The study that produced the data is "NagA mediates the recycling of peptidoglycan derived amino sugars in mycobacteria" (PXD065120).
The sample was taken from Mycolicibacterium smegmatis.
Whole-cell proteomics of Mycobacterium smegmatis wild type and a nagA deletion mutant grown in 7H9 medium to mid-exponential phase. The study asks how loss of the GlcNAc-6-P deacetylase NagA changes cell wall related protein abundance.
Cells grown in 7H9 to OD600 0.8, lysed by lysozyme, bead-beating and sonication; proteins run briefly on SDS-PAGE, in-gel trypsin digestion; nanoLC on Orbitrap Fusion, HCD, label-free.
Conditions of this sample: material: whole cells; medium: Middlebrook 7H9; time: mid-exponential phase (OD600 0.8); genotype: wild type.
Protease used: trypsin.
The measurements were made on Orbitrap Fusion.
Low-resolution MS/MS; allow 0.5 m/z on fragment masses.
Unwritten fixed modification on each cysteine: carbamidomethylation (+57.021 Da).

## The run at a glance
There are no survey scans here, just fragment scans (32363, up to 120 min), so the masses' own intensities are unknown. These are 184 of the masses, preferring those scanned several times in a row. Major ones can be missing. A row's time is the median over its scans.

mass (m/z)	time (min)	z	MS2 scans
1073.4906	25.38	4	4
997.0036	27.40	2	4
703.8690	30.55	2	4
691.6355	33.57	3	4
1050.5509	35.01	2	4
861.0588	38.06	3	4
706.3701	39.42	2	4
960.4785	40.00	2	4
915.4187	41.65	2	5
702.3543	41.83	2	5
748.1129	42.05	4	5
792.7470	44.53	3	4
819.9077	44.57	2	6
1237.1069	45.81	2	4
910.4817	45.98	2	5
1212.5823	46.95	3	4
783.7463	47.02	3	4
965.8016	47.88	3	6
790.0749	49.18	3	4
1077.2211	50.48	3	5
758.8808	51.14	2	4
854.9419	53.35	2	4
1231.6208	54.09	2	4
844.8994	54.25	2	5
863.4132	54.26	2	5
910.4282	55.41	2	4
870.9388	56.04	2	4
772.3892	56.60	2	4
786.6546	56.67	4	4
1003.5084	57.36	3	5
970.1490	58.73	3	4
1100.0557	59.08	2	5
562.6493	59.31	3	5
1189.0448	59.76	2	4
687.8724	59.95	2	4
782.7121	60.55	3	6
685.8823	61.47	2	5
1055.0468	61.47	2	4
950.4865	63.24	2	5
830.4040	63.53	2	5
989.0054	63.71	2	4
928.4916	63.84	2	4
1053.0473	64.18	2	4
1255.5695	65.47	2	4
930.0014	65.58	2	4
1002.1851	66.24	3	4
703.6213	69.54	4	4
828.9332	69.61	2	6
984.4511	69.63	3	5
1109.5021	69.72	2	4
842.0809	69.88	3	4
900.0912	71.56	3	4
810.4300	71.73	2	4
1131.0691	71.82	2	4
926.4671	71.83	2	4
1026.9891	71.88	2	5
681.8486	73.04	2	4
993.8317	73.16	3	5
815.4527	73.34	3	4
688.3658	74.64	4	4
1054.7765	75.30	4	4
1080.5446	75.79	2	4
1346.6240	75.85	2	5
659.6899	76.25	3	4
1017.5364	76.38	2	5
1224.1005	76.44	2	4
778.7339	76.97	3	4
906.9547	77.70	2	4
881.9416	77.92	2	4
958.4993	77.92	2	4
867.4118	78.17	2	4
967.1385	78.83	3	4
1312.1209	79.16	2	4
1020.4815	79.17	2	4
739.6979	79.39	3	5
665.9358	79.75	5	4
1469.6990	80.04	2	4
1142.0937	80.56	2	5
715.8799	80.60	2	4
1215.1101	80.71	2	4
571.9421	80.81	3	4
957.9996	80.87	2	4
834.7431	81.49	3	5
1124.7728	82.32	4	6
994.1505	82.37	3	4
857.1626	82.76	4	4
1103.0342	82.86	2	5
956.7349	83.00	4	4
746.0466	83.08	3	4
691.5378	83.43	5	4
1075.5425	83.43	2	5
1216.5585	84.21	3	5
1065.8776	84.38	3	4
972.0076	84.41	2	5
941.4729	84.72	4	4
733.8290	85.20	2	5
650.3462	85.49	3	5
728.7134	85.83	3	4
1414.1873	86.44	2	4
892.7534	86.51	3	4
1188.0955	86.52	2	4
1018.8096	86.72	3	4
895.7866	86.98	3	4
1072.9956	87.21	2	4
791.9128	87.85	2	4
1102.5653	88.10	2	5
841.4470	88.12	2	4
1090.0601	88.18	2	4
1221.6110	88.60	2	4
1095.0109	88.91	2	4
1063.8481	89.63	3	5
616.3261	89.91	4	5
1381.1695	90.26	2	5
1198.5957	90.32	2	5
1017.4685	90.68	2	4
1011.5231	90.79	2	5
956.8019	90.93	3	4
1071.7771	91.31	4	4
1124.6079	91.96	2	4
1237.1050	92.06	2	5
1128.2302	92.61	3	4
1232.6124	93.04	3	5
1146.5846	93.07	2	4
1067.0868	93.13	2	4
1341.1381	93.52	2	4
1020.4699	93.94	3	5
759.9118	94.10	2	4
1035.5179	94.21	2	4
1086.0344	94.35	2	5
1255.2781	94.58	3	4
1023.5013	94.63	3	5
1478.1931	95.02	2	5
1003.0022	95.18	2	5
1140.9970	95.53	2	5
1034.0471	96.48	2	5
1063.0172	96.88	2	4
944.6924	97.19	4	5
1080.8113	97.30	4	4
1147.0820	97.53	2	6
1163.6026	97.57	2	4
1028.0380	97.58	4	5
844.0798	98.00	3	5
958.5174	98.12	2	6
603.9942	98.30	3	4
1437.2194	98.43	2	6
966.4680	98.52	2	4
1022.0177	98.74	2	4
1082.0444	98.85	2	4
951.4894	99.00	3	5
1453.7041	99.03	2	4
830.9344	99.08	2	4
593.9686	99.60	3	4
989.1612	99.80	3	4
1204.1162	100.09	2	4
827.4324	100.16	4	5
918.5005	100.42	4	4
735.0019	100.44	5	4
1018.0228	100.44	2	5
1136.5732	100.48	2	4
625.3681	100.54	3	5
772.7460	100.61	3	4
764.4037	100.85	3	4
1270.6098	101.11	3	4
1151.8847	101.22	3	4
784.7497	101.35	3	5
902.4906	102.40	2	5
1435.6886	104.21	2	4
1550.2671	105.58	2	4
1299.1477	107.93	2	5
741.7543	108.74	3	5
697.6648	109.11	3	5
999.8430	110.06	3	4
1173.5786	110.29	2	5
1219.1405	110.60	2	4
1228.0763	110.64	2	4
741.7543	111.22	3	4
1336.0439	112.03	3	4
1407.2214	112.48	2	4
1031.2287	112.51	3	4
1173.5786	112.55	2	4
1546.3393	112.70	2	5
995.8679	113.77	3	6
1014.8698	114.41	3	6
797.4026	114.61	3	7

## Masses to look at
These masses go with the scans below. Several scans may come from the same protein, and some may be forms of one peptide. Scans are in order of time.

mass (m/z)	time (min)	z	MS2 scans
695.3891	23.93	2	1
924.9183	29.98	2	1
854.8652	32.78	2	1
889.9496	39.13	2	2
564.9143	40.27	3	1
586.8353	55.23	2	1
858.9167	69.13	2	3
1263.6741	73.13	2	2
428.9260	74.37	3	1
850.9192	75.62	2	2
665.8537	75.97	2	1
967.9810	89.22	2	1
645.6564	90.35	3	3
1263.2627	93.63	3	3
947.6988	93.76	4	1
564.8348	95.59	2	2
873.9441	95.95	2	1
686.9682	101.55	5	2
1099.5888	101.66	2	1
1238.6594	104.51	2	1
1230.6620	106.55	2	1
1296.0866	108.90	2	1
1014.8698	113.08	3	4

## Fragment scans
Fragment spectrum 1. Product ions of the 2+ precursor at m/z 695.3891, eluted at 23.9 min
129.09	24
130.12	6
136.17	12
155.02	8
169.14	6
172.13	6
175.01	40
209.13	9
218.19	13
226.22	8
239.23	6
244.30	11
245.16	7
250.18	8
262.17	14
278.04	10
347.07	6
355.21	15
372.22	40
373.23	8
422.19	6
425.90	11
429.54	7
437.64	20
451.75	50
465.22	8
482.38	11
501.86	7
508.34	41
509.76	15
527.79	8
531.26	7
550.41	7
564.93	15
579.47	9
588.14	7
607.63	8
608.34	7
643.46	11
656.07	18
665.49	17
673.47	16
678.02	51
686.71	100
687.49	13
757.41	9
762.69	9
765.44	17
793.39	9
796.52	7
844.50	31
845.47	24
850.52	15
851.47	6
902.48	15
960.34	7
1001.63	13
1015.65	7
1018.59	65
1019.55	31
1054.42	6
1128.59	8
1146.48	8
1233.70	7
Proposed sequence: GTGRPAGPAHLISR
Conf.: 99%
From: Ribonuclease J (rnj, A0QVT2)
Annotation: {"y1": 175.01, "y2": 262.17, "y7": 793.39, "y8": 850.52, "y8++": 425.90, "y10": 1018.59, "y10++": 509.76, "y11++": 588.14, "b4": 372.22, "b9": 765.44, "b10": 902.48, "b10++": 451.75, "b11": 1015.65, "b11++": 508.34, "b12": 1128.59, "b12++": 564.93, "y10-NH3": 1001.63, "b4-NH3": 355.21, "parent-H2O++": 686.71, "b4 isotope": 373.23, "y8 isotope": 851.47, "y10 isotope": 1019.55}

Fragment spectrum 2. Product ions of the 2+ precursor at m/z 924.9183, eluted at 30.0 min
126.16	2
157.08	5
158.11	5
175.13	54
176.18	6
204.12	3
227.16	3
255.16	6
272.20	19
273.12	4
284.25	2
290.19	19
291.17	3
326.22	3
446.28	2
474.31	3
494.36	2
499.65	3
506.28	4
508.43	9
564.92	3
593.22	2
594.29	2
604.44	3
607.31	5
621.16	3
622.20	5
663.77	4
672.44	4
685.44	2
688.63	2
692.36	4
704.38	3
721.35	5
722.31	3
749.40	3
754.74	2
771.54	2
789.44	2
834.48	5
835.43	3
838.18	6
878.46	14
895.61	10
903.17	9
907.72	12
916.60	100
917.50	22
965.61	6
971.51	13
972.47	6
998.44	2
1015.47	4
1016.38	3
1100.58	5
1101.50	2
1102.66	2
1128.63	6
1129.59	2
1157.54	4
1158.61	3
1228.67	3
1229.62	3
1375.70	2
Proposed sequence: RDAMFAGEHINTSEDR
Conf.: 99%
From: Glucose-6-phosphate isomerase (pgi, A0R3N9)
Annotation: {"y1": 175.13, "y2": 290.19, "y4": 506.28, "y5": 607.31, "y7": 834.48, "y8": 971.51, "y10": 1157.54, "y11": 1228.67, "y12": 1375.70, "y14++": 789.44, "b2": 272.20, "b4": 474.31, "b6": 692.36, "b7": 749.40, "b8": 878.46, "b9": 1015.47, "b9++": 508.43, "b10": 1128.63, "y1-H2O": 157.08, "y1-NH3": 158.11, "y6-NH3": 704.38, "b2-NH3": 255.16, "b3-NH3": 326.22, "b5-NH3": 604.44, "b9-NH3": 998.44, "a4": 446.28, "y7 isotope": 835.43, "y8 isotope": 972.47, "b9 isotope": 1016.38, "b10 isotope": 1129.59, "y10 isotope": 1158.61, "y11 isotope": 1229.62}

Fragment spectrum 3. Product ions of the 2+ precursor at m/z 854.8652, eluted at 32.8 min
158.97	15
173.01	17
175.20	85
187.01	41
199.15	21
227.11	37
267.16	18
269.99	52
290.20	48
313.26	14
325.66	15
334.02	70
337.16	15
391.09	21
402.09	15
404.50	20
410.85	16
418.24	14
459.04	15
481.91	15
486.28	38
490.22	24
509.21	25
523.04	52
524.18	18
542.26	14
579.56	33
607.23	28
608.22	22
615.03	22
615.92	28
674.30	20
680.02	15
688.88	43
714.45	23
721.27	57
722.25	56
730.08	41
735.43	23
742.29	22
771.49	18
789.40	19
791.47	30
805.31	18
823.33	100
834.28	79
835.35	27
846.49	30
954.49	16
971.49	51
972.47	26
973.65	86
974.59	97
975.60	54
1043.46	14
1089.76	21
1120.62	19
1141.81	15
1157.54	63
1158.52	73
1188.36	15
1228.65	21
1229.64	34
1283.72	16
Compared with scan 2, this peptide measures about 140.11 Da lighter. Recurring here: that scan's y1, y2, y5, y7, y8, y10 and y11. Shifted by that mass: scan 2's b4 to 334.02 (b3 here).
Proposed sequence: DAM(+15.99)FAGEHINTSEDR
Conf.: 99%
From: Glucose-6-phosphate isomerase (pgi, A0R3N9)
Annotation: {"y1": 175.20, "y2": 290.20, "y5": 607.23, "y6": 721.27, "y7": 834.28, "y8": 971.49, "y8++": 486.28, "y10": 1157.54, "y10++": 579.56, "y11": 1228.65, "y11++": 615.03, "b2": 187.01, "b3": 334.02, "y3-NH3": 402.09, "y8-NH3": 954.49, "a2": 158.97, "y7 isotope": 835.35, "y8 isotope": 972.47}

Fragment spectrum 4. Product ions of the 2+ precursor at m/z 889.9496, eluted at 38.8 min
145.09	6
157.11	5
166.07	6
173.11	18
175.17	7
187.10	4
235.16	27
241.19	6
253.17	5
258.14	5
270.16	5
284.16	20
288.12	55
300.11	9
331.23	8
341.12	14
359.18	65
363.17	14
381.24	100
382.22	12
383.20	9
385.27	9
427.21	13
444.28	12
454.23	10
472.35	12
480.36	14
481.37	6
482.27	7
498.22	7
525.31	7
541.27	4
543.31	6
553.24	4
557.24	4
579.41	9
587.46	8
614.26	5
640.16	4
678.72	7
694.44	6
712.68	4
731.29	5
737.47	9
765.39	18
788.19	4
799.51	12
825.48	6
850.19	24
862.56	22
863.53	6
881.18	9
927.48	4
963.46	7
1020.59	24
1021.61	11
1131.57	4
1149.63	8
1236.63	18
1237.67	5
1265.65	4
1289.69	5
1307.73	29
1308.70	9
Proposed sequence: TADAIASEGTPADVVPHK
Conf.: 99%
From: Glucose-6-phosphate isomerase (pgi, A0R3N9)
Annotation: {"y2": 284.16, "y3": 381.24, "y4": 480.36, "y5": 579.41, "y6": 694.44, "y7": 765.39, "y8": 862.56, "y9": 963.46, "y9++": 482.27, "y10": 1020.59, "y11": 1149.63, "y12": 1236.63, "y13": 1307.73, "b2": 173.11, "b3": 288.12, "b4": 359.18, "b5": 472.35, "b6": 543.31, "y3-H2O": 363.17, "y11-H2O": 1131.57, "y13-H2O": 1289.69, "y15-H2O++": 737.47, "b3-H2O": 270.16, "b4-H2O": 341.12, "b5-H2O": 454.23, "b6-H2O": 525.31, "a2": 145.09, "a4": 331.23, "a5": 444.28, "a8": 731.29, "parent-H2O++": 881.18, "y3 isotope": 382.22, "y8 isotope": 863.53, "y10 isotope": 1021.61, "y12 isotope": 1237.67, "y13 isotope": 1308.70}

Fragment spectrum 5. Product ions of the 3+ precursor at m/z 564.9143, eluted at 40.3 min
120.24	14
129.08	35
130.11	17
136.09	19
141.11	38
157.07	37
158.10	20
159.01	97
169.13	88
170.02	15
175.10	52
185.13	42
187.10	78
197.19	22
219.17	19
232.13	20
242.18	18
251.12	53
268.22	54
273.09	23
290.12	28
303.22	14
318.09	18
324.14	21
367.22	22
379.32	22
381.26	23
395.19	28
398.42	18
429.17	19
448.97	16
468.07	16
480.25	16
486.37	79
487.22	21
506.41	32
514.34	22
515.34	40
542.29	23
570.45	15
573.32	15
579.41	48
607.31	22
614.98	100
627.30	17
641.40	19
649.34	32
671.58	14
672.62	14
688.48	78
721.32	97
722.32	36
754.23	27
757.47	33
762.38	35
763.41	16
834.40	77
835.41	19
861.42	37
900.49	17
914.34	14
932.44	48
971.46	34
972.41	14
Against scan 3, the neutral mass is about 15.99 Da lighter. The peaks in common include scan 3's y2, y5, y6, y7, y8, y8++, y10++ and y11++. Shifted by that mass: that scan's b3 to 318.09.
Proposed sequence: DAMFAGEHINTSEDR
Conf.: 99%
From: Glucose-6-phosphate isomerase (pgi, A0R3N9)
Annotation: {"y1": 175.10, "y2": 290.12, "y4": 506.41, "y5": 607.31, "y6": 721.32, "y7": 834.40, "y8": 971.46, "y8++": 486.37, "y10++": 579.41, "y11++": 614.98, "y12++": 688.48, "b2": 187.10, "b3": 318.09, "y1-H2O": 157.07, "y2-NH3": 273.09, "y10-H2O++": 570.45, "a2": 159.01, "F immonium": 120.24, "y7 isotope": 835.41}

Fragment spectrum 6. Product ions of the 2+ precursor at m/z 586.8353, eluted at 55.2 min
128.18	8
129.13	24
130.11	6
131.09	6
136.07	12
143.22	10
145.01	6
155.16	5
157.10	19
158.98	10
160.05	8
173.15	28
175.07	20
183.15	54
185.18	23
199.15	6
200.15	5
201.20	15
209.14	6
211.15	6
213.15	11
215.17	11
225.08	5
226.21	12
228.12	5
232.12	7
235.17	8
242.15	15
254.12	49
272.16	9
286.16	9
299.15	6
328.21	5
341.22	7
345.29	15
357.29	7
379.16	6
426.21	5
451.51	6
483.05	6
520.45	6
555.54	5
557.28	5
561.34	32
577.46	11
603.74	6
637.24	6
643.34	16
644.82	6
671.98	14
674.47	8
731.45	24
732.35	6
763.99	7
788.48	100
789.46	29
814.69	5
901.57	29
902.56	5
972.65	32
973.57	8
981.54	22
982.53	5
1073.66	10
Proposed sequence: VTALGGISEIGR
Conf.: 99%
From: Ribonuclease J (rnj, A0QVT2)
Annotation: {"y1": 175.07, "y2": 232.12, "y3": 345.29, "y5": 561.34, "y6": 674.47, "y7": 731.45, "y8": 788.48, "y9": 901.57, "y9++": 451.51, "y10": 972.65, "y11": 1073.66, "b2": 201.20, "b3": 272.16, "y1-H2O": 157.10, "y2-NH3": 215.17, "y3-NH3": 328.21, "b2-H2O": 183.15, "b3-H2O": 254.12, "a2": 173.15, "a4": 357.29, "y7 isotope": 732.35, "y8 isotope": 789.46, "y9 isotope": 902.56, "y10 isotope": 973.57}

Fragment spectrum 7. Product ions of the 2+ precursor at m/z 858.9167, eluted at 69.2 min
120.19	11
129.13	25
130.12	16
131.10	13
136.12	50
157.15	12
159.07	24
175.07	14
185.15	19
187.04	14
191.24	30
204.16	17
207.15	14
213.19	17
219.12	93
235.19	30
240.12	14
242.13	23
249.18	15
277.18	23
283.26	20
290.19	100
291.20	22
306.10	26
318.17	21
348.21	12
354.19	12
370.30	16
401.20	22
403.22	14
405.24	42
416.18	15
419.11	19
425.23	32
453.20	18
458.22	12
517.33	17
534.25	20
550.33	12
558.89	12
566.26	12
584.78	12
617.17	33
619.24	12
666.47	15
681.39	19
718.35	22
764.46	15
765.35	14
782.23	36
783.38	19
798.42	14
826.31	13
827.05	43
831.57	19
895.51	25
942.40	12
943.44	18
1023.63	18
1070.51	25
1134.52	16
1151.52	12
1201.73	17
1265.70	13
Proposed sequence: FAAYLQQLTM(+15.99)ESNGK
Conf.: 99%
From: Glucose-6-phosphate isomerase (pgi, A0R3N9)
Annotation: {"y2": 204.16, "y3": 318.17, "y4": 405.24, "y5": 534.25, "y6": 681.39, "y7": 782.23, "y8": 895.51, "y9": 1023.63, "y10": 1151.52, "b2": 219.12, "b3": 290.19, "b4": 453.20, "b5": 566.26, "y1-H2O": 129.13, "y10-NH3": 1134.52, "a2": 191.24, "a4": 425.23, "a6": 666.47, "Y immonium": 136.12, "y7 isotope": 783.38}

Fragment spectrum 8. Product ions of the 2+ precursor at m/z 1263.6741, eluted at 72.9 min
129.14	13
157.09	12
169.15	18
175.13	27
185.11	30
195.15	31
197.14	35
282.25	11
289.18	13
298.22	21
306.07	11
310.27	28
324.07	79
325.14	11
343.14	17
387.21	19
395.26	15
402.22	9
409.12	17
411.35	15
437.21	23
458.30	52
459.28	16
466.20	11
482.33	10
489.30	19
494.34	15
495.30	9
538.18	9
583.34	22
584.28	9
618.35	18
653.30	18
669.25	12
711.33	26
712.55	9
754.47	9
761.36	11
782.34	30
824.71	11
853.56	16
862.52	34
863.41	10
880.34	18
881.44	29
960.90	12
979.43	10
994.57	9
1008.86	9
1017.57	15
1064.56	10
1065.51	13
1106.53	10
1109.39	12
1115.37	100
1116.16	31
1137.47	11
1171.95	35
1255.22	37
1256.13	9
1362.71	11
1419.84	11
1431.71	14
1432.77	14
Proposed sequence: ALLPVLTGDKSPAAQSDTSTDALVR
Conf.: 99%
From: Glucose-6-phosphate isomerase (pgi, A0R3N9)
Annotation: {"y1": 175.13, "y3": 387.21, "y4": 458.30, "y7": 761.36, "y10": 1064.56, "y14": 1431.71, "y17++": 881.44, "y22++": 1115.37, "y23++": 1171.95, "b2": 185.11, "b3": 298.22, "b4": 395.26, "b5": 494.34, "a2 or y1-H2O": 157.09, "y8 or b9-H2O": 862.52, "y4 isotope": 459.28, "y14 isotope": 1432.77}

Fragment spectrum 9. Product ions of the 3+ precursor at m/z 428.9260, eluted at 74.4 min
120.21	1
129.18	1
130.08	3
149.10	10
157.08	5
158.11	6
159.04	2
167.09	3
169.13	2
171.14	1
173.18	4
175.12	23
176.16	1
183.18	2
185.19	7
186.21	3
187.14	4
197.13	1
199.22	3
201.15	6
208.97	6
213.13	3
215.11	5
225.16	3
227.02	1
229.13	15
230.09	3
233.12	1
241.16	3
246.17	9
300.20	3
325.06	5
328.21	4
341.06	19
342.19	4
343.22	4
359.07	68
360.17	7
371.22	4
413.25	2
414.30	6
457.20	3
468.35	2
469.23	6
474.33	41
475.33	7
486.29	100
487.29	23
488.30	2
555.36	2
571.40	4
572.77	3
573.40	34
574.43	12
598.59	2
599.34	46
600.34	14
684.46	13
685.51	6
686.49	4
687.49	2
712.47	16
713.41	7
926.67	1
Proposed sequence: RTLDLLVDLAR
Conf.: 99%
From: Glucose-6-phosphate isomerase (pgi, A0R3N9)
Annotation: {"y1": 175.12, "y2": 246.17, "y3": 359.07, "y4": 474.33, "y5": 573.40, "b3": 371.22, "b4": 486.29, "b5": 599.34, "b5++": 300.20, "b6": 712.47, "y1-H2O": 157.08, "y1-NH3": 158.11, "y2-NH3": 229.13, "b2-NH3": 241.16, "b4-H2O": 468.35, "b4-NH3": 469.23, "a6": 684.46, "y3 isotope": 360.17, "y4 isotope": 475.33, "b4 isotope": 487.29, "y5 isotope": 574.43, "b5 isotope": 600.34, "b6 isotope": 713.41}

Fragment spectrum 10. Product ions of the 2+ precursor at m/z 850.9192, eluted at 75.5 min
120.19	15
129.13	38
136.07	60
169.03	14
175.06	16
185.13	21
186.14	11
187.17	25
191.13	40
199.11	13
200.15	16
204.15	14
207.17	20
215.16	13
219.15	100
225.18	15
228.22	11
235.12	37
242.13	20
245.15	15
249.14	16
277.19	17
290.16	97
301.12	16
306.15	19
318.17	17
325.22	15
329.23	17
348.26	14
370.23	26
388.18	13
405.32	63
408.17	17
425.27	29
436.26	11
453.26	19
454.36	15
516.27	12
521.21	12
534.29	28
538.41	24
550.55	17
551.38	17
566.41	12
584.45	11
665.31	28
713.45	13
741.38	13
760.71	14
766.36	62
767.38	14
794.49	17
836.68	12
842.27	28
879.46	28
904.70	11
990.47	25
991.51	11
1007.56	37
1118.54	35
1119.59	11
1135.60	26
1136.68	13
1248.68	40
Against scan 7, this peptide measures about 15.99 Da lighter. The peaks in common include that scan's b2, b3, b4, b5, y2, y3, y4 and y5. Shifted by that mass: scan 7's y6 to 665.31, y7 to 766.36, y8 to 879.46, y9 to 1007.56, y10 to 1135.60.
Proposed sequence: FAAYLQQLTMESNGK
Conf.: 99%
From: Glucose-6-phosphate isomerase (pgi, A0R3N9)
Annotation: {"y2": 204.15, "y3": 318.17, "y4": 405.32, "y5": 534.29, "y6": 665.31, "y7": 766.36, "y8": 879.46, "y9": 1007.56, "y10": 1135.60, "y11": 1248.68, "b2": 219.15, "b3": 290.16, "b4": 453.26, "b5": 566.41, "y1-H2O": 129.13, "y2-NH3": 187.17, "y4-NH3": 388.18, "y5-H2O": 516.27, "y9-NH3": 990.47, "y10-NH3": 1118.54, "a2": 191.13, "a4": 425.27, "a5": 538.41, "a7": 794.49, "Y immonium": 136.07, "y7 isotope": 767.38, "y9-NH3 isotope": 991.51, "y10-NH3 isotope": 1119.59, "y10 isotope": 1136.68}

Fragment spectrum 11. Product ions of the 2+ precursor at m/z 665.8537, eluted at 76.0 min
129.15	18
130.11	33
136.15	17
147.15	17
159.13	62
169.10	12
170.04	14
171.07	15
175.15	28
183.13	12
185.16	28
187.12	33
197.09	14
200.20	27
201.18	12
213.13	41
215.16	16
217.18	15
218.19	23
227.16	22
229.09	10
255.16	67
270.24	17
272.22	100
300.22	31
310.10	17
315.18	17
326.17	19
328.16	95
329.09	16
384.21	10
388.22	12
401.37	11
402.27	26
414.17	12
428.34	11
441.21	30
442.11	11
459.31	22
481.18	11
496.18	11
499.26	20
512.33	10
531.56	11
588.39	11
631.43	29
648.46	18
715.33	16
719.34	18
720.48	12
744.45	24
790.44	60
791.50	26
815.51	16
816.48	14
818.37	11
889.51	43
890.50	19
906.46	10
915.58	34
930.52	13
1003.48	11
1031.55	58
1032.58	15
Proposed sequence: WLTDALGDAAVAK
Conf.: 99%
From: Glucose-6-phosphate isomerase (pgi, A0R3N9)
Annotation: {"y1": 147.15, "y2": 218.19, "y4": 388.22, "y5": 459.31, "y7": 631.43, "y8": 744.45, "y9": 815.51, "y10": 930.52, "y11": 1031.55, "b2": 300.22, "b3": 401.37, "y1-H2O": 129.15, "y1-NH3": 130.11, "y2-H2O": 200.20, "y5-H2O": 441.21, "a2": 272.22, "y5-H2O isotope": 442.11, "y11 isotope": 1032.58}

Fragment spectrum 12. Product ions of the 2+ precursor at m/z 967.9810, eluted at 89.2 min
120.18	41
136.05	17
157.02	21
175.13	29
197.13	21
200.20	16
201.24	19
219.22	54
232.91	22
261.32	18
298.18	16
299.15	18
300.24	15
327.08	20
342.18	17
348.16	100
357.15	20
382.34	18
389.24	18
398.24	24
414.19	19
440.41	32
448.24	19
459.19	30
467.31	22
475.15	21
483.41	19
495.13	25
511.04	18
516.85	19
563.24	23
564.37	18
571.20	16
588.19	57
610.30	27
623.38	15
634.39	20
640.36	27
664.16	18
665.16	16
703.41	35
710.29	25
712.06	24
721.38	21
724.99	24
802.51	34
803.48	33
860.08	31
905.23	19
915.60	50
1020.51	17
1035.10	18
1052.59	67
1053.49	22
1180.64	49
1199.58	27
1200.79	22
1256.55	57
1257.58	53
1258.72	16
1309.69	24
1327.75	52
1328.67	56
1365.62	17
Proposed sequence: FAEFLAGFHIVDEHFR
Conf.: 99%
From: Glucose-6-phosphate isomerase (pgi, A0R3N9)
Annotation: {"y1": 175.13, "y3": 459.19, "y4": 588.19, "y5": 703.41, "y6": 802.51, "y7": 915.60, "y8": 1052.59, "y9": 1199.58, "y10": 1256.55, "y11": 1327.75, "b2": 219.22, "b3": 348.16, "b4": 495.13, "b9": 1020.51, "y1-H2O": 157.02, "y4-NH3": 571.20, "y11-H2O": 1309.69, "b2-H2O": 201.24, "a4": 467.31, "y8 isotope": 1053.49, "y10 isotope": 1257.58}

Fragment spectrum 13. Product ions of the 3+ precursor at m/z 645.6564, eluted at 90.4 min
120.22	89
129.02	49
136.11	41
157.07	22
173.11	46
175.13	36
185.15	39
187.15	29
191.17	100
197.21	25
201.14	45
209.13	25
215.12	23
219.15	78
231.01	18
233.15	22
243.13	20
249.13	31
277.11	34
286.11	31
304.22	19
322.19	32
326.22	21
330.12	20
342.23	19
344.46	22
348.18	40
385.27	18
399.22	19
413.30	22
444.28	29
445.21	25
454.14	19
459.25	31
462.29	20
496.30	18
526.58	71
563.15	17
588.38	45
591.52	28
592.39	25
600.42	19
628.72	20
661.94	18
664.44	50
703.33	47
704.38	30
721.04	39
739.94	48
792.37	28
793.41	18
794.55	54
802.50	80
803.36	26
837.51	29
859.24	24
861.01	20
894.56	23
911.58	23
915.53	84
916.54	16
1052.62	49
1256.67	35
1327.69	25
Same neutral mass as scan 12, in a different charge state. The peaks in common include scan 12's y3, y4, y5, y6, y7, y8, y10 and y11.
Proposed sequence: FAEFLAGFHIVDEHFR
Conf.: 99%
From: Glucose-6-phosphate isomerase (pgi, A0R3N9)
Annotation: {"y1": 175.13, "y2": 322.19, "y3": 459.25, "y4": 588.38, "y5": 703.33, "y6": 802.50, "y7": 915.53, "y8": 1052.62, "y8++": 526.58, "y9++": 600.42, "y10": 1256.67, "y10++": 628.72, "y11": 1327.69, "y11++": 664.44, "y12++": 721.04, "y13++": 794.55, "y14++": 859.24, "y15++": 894.56, "b2": 219.15, "b3": 348.18, "y1-H2O": 157.07, "y2-H2O": 304.22, "y9-H2O++": 591.52, "b2-H2O": 201.14, "b3-H2O": 330.12, "a2": 191.17, "F immonium": 120.22, "y6 isotope": 803.36, "y7 isotope": 916.54}

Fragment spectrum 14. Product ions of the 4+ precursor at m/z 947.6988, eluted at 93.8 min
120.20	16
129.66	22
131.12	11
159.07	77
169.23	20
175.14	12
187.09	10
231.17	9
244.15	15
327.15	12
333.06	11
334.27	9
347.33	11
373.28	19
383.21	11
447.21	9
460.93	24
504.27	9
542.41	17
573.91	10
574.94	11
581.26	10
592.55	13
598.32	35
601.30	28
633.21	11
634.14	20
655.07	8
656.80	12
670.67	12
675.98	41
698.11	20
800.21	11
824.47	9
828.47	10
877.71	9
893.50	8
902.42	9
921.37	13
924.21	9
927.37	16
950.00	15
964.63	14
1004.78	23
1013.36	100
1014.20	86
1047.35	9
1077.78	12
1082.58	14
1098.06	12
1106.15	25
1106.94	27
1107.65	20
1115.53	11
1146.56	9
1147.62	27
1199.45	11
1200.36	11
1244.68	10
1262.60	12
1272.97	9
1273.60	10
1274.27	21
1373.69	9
Proposed sequence: ADGTPVSTDTGEIFWGEPGTNGQHAFYQLLHQGTR
Conf.: 99%
From: Glucose-6-phosphate isomerase (pgi, A0R3N9)
Annotation: {"y1": 175.14, "y3": 333.06, "y4++": 231.17, "y5": 598.32, "y7": 824.47, "y9": 1115.53, "y10": 1262.60, "y14++": 828.47, "y17++": 964.63, "y18++": 1013.36, "y18+++": 675.98, "y19++": 1077.78, "y20++": 1106.15, "y22++": 1272.97, "b2": 187.09, "b3": 244.15, "y5-NH3": 581.26, "b4-H2O": 327.15, "b10-H2O": 927.37, "b14-H2O": 1373.69, "y13++ or y21+++": 800.21, "y21++ or b34-H2O+++": 1199.45, "b13 or y10-H2O": 1244.68, "F immonium": 120.20, "W immonium": 159.07}

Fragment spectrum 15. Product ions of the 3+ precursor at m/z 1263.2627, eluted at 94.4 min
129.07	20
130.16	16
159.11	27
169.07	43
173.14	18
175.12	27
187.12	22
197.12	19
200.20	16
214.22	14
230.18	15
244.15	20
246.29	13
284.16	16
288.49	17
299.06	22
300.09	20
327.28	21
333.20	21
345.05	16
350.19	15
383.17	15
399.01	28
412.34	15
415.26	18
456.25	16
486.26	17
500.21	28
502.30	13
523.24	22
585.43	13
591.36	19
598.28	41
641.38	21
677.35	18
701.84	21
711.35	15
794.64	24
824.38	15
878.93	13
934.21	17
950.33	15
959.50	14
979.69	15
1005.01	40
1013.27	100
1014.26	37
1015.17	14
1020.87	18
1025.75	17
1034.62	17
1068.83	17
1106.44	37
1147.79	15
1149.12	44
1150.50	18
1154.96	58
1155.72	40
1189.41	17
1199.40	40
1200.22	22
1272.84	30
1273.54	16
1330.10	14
The same neutral mass as scan 14, in a different charge state. Recurring here: that scan's b3, y1, y3, y5, y7, y18++, y20++ and y22++.
Proposed sequence: ADGTPVSTDTGEIFWGEPGTNGQHAFYQLLHQGTR
Conf.: 90%
From: Glucose-6-phosphate isomerase (pgi, A0R3N9)
Annotation: {"y1": 175.12, "y3": 333.20, "y5": 598.28, "y6": 711.35, "y7": 824.38, "y18++": 1013.27, "y20++": 1106.44, "y21++": 1199.40, "y22++": 1272.84, "b2": 187.12, "b3": 244.15, "b4": 345.05, "b19++": 959.50, "b2-H2O": 169.07, "b6-H2O": 523.24, "b23-H2O++": 1150.50, "W immonium": 159.11}

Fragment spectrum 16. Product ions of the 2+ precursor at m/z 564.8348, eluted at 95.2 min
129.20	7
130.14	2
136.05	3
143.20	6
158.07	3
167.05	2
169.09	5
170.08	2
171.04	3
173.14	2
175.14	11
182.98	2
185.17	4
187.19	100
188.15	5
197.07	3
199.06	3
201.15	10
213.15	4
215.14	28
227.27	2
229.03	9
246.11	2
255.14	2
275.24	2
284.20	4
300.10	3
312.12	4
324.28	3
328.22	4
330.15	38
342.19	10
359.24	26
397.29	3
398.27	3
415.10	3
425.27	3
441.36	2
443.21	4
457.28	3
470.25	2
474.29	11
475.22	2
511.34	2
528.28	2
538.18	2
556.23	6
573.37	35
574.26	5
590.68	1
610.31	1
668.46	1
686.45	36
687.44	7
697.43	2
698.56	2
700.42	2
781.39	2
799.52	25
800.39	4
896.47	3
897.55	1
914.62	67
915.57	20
Relative to scan 9, the neutral mass is about 156.10 Da lighter. Shared peaks include that scan's y1, y2, y3, y4 and y5. Moved by the same mass: that scan's b3 to 215.14 (b2 here), b4 to 330.15 (b3 here), b5 to 443.21 (b4 here).
Proposed sequence: TLDLLVDLAR
Conf.: 99%
From: Glucose-6-phosphate isomerase (pgi, A0R3N9)
Annotation: {"y1": 175.14, "y2": 246.11, "y3": 359.24, "y4": 474.29, "y5": 573.37, "y6": 686.45, "y7": 799.52, "y8": 914.62, "b2": 215.14, "b3": 330.15, "b4": 443.21, "y1-NH3": 158.07, "y3-NH3": 342.19, "y4-NH3": 457.28, "y6-H2O": 668.46, "y8-H2O": 896.47, "b2-H2O": 197.07, "b3-H2O": 312.12, "b4-H2O": 425.27, "a2": 187.19, "y4 isotope": 475.22, "y5 isotope": 574.26, "y6 isotope": 687.44, "y7 isotope": 800.39, "y8 isotope": 915.57}

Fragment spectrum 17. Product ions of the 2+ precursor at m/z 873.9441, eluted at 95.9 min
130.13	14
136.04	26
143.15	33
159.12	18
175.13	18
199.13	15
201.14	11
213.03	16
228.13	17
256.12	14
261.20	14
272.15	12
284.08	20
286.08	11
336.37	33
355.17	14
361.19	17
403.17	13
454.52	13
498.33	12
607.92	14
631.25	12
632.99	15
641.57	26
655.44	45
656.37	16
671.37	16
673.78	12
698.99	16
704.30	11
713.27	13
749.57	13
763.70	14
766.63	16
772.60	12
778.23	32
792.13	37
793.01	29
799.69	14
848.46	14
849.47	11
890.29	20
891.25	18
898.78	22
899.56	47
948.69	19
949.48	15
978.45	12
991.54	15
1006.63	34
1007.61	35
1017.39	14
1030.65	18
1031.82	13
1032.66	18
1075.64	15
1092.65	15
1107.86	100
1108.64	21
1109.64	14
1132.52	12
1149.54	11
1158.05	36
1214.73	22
Proposed sequence: unidentified

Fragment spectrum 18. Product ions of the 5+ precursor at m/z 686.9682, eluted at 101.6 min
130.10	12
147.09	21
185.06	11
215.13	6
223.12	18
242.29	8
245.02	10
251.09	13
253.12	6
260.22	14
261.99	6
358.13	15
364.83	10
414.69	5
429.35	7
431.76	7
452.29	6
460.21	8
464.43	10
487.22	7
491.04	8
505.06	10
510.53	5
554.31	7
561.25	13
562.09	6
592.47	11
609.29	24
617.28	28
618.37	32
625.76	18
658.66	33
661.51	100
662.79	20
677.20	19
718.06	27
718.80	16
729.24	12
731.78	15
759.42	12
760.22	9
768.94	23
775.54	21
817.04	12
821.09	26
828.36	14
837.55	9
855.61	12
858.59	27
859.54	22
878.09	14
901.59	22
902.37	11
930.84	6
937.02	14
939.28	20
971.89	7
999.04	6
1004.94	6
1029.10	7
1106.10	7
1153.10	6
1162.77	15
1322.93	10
Proposed sequence: HIEDRLDEIEALVVTHAHEDHIGAIPFLLK
Conf.: 99%
From: Ribonuclease J (rnj, A0QVT2)
Annotation: {"y1": 147.09, "y2": 260.22, "y5": 617.28, "y8": 858.59, "y12++": 677.20, "y18++": 999.04, "b2": 251.09, "b8++": 505.06, "b10++": 625.76, "b11++": 661.51, "b12++": 718.06, "b14++": 817.04, "b21+++": 821.09, "y1-NH3": 130.10, "b16-H2O+++": 618.37, "b20-H2O++": 1153.10, "a2": 223.12}

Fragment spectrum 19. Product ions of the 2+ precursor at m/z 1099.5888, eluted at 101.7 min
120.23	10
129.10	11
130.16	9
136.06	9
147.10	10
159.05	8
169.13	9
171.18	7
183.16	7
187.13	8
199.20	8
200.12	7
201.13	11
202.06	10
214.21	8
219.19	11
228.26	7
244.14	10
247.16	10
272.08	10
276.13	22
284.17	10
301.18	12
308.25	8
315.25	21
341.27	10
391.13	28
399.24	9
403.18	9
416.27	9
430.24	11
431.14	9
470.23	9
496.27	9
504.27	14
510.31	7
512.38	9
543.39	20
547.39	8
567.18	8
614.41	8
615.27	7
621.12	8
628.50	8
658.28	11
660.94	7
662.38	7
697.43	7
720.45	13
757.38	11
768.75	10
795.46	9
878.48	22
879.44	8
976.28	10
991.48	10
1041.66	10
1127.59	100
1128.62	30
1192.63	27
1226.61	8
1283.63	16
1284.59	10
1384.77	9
Proposed sequence: FVSNVDPADLVAKLDGLEPAK
Conf.: 90%
From: Glucose-6-phosphate isomerase (pgi, A0R3N9)
Annotation: {"y1": 147.10, "y3": 315.25, "y6": 614.41, "y10": 1041.66, "y14++": 720.45, "b2": 247.16, "b5": 547.39, "b6": 662.38, "y1-H2O": 129.10, "y2-NH3": 201.13, "b4-H2O": 430.24, "a2": 219.19}

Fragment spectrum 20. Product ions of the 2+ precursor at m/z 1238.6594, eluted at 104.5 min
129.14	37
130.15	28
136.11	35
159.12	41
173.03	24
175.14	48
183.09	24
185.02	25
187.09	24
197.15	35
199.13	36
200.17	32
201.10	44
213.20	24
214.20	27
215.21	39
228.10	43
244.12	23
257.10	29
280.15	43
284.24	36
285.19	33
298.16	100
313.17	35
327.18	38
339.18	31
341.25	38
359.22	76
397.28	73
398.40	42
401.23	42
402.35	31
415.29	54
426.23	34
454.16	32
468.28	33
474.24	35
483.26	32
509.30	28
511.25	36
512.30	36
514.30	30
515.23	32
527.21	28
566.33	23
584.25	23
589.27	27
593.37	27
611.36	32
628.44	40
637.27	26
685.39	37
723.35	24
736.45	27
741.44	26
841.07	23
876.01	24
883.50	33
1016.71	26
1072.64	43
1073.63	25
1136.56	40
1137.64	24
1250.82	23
Proposed sequence: ITTVVNIGIGGSDLGPVM(+15.99)VYDALR
Conf.: 99%
From: Glucose-6-phosphate isomerase (pgi, A0R3N9)
Annotation: {"y1": 175.14, "y3": 359.22, "y4": 474.24, "y5": 637.27, "y6": 736.45, "y7": 883.50, "y10": 1136.56, "b2": 215.21, "b4": 415.29, "b5": 514.30, "b6": 628.44, "b7": 741.44, "y3-H2O": 341.25, "b2-H2O": 197.15, "b3-H2O": 298.16, "b4-H2O": 397.28, "b6-NH3": 611.36, "b7-H2O": 723.35, "a2": 187.09, "Y immonium": 136.11, "y10 isotope": 1137.64}

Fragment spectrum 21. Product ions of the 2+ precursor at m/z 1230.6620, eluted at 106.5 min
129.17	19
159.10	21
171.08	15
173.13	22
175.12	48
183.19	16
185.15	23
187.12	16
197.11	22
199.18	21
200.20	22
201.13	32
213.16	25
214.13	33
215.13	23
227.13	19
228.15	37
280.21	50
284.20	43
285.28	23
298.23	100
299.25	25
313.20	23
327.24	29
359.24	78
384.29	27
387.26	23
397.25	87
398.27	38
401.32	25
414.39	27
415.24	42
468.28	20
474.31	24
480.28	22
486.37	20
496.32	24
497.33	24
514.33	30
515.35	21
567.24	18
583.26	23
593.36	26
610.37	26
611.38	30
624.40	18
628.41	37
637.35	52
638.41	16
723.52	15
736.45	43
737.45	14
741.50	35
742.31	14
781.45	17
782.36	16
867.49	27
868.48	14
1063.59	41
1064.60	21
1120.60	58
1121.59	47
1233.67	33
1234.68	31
Against scan 20, the neutral mass is about 15.99 Da lighter. The peaks in common include scan 20's b5, b6, b7, y1, y3, y4, y5 and y6. Moved by the same mass: that scan's y7 to 867.49, y10 to 1120.60.
Proposed sequence: ITTVVNIGIGGSDLGPVMVYDALR
Conf.: 99%
From: Glucose-6-phosphate isomerase (pgi, A0R3N9)
Annotation: {"y1": 175.12, "y3": 359.24, "y4": 474.31, "y5": 637.35, "y6": 736.45, "y7": 867.49, "y9": 1063.59, "y10": 1120.60, "y11": 1233.67, "b2": 215.13, "b4": 415.24, "b5": 514.33, "b6": 628.41, "b7": 741.50, "b2-H2O": 197.11, "b3-H2O": 298.23, "b4-H2O": 397.25, "b5-H2O": 496.32, "b6-H2O": 610.37, "b6-NH3": 611.38, "b7-H2O": 723.52, "b8-NH3": 781.45, "a2": 187.12, "a4": 387.26, "a5": 486.37, "y5 isotope": 638.41, "y6 isotope": 737.45, "b7 isotope": 742.31, "y7 isotope": 868.48, "y9 isotope": 1064.60, "y10 isotope": 1121.59, "y11 isotope": 1234.68}

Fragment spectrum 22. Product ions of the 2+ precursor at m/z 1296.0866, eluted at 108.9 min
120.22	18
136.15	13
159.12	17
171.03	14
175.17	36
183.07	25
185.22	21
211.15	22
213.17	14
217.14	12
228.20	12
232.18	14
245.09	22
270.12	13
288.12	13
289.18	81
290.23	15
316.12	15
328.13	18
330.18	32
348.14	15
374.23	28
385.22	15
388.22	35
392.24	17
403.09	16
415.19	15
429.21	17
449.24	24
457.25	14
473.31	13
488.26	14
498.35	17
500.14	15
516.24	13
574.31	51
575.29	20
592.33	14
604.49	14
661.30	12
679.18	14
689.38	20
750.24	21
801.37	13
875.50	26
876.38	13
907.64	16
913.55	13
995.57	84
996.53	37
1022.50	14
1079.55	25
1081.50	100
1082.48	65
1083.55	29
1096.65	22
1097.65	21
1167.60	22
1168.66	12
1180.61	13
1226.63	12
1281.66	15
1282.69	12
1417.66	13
Proposed sequence: LVDEFGINTDNM(+15.99)FGFWDWVGGR
Conf.: 99%
From: Glucose-6-phosphate isomerase (pgi, A0R3N9)
Annotation: {"y1": 175.17, "y2": 232.18, "y3": 289.18, "y4": 388.22, "y5": 574.31, "y6": 689.38, "y7": 875.50, "y8": 1022.50, "y9": 1079.55, "y10": 1226.63, "b2": 213.17, "b3": 328.13, "b4": 457.25, "b6": 661.30, "a2": 185.22, "a4": 429.21, "F immonium": 120.22, "W immonium": 159.12, "y5 isotope": 575.29, "y7 isotope": 876.38}

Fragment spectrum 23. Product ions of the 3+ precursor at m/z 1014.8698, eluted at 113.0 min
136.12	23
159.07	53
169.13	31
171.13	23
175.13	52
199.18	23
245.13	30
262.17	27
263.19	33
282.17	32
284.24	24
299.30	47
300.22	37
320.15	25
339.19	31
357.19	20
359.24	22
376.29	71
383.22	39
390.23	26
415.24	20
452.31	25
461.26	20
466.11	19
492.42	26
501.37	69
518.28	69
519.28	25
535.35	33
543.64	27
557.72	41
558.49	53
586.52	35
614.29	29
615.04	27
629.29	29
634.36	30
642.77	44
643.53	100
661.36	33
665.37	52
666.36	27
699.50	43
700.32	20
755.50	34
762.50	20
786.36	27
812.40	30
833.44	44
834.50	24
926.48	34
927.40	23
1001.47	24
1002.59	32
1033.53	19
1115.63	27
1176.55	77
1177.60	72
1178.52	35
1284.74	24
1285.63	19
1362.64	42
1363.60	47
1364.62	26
Proposed sequence: TAPLHQNAPALLGLIGLWYSNFFGAQSR
Conf.: 99%
From: Glucose-6-phosphate isomerase (pgi, A0R3N9)
Annotation: {"y1": 175.13, "y2": 262.17, "y3": 390.23, "y4": 461.26, "y5": 518.28, "y6": 665.37, "y7": 812.40, "y8": 926.48, "y10": 1176.55, "y11": 1362.64, "b4": 383.22, "b7": 762.50, "b8": 833.44, "b10": 1001.47, "b10++": 501.37, "b12++": 614.29, "b13": 1284.74, "b14++": 699.50, "y2-NH3": 245.13, "Y immonium": 136.12, "W immonium": 159.07, "y5 isotope": 519.28, "y6 isotope": 666.36, "b8 isotope": 834.50, "y8 isotope": 927.40, "y10 isotope": 1177.60, "b13 isotope": 1285.63}

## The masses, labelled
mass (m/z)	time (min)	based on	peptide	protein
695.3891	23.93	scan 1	GTGRPAGPAHLISR	rnj
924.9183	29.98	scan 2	RDAMFAGEHINTSEDR	pgi
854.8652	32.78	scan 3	DAM(+15.99)FAGEHINTSEDR	pgi
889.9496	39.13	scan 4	TADAIASEGTPADVVPHK	pgi
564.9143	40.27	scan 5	DAMFAGEHINTSEDR	pgi
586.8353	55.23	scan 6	VTALGGISEIGR	rnj
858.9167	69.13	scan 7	FAAYLQQLTM(+15.99)ESNGK	pgi
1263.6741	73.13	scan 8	ALLPVLTGDKSPAAQSDTSTDALVR	pgi
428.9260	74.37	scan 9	RTLDLLVDLAR	pgi
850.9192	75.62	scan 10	FAAYLQQLTMESNGK	pgi
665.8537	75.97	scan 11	WLTDALGDAAVAK	pgi
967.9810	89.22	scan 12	FAEFLAGFHIVDEHFR	pgi
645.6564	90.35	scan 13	FAEFLAGFHIVDEHFR	pgi
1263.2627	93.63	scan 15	ADGTPVSTDTGEIFWGEPGTNGQHAFYQLLHQGTR	pgi
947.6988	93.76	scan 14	ADGTPVSTDTGEIFWGEPGTNGQHAFYQLLHQGTR	pgi
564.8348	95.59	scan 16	TLDLLVDLAR	pgi
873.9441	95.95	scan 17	unknown	-
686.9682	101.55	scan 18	HIEDRLDEIEALVVTHAHEDHIGAIPFLLK	rnj
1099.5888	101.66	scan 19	FVSNVDPADLVAKLDGLEPAK	pgi
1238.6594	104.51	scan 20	ITTVVNIGIGGSDLGPVM(+15.99)VYDALR	pgi
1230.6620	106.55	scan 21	ITTVVNIGIGGSDLGPVMVYDALR	pgi
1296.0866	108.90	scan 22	LVDEFGINTDNM(+15.99)FGFWDWVGGR	pgi
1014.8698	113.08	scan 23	TAPLHQNAPALLGLIGLWYSNFFGAQSR	pgi

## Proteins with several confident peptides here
- Scans 1, 6 and 18: 3 peptides of Ribonuclease J (rnj, A0QVT2). These scans cover residues 18-29, 66-95 and 482-495 of its 558 residues.
- Scans 2, 3, 4, 5, 7, 8, 9, 10, 11, 12, 13, 14, 15, 16, 19, 20, 21, 22 and 23: 14 peptides of Glucose-6-phosphate isomerase (pgi, A0R3N9). These scans cover residues 59-69, 77-92, 145-168, 179-199, 224-236, 247-268, 288-331, 343-357, 361-395, 440-457 and 515-539 of its 549 residues.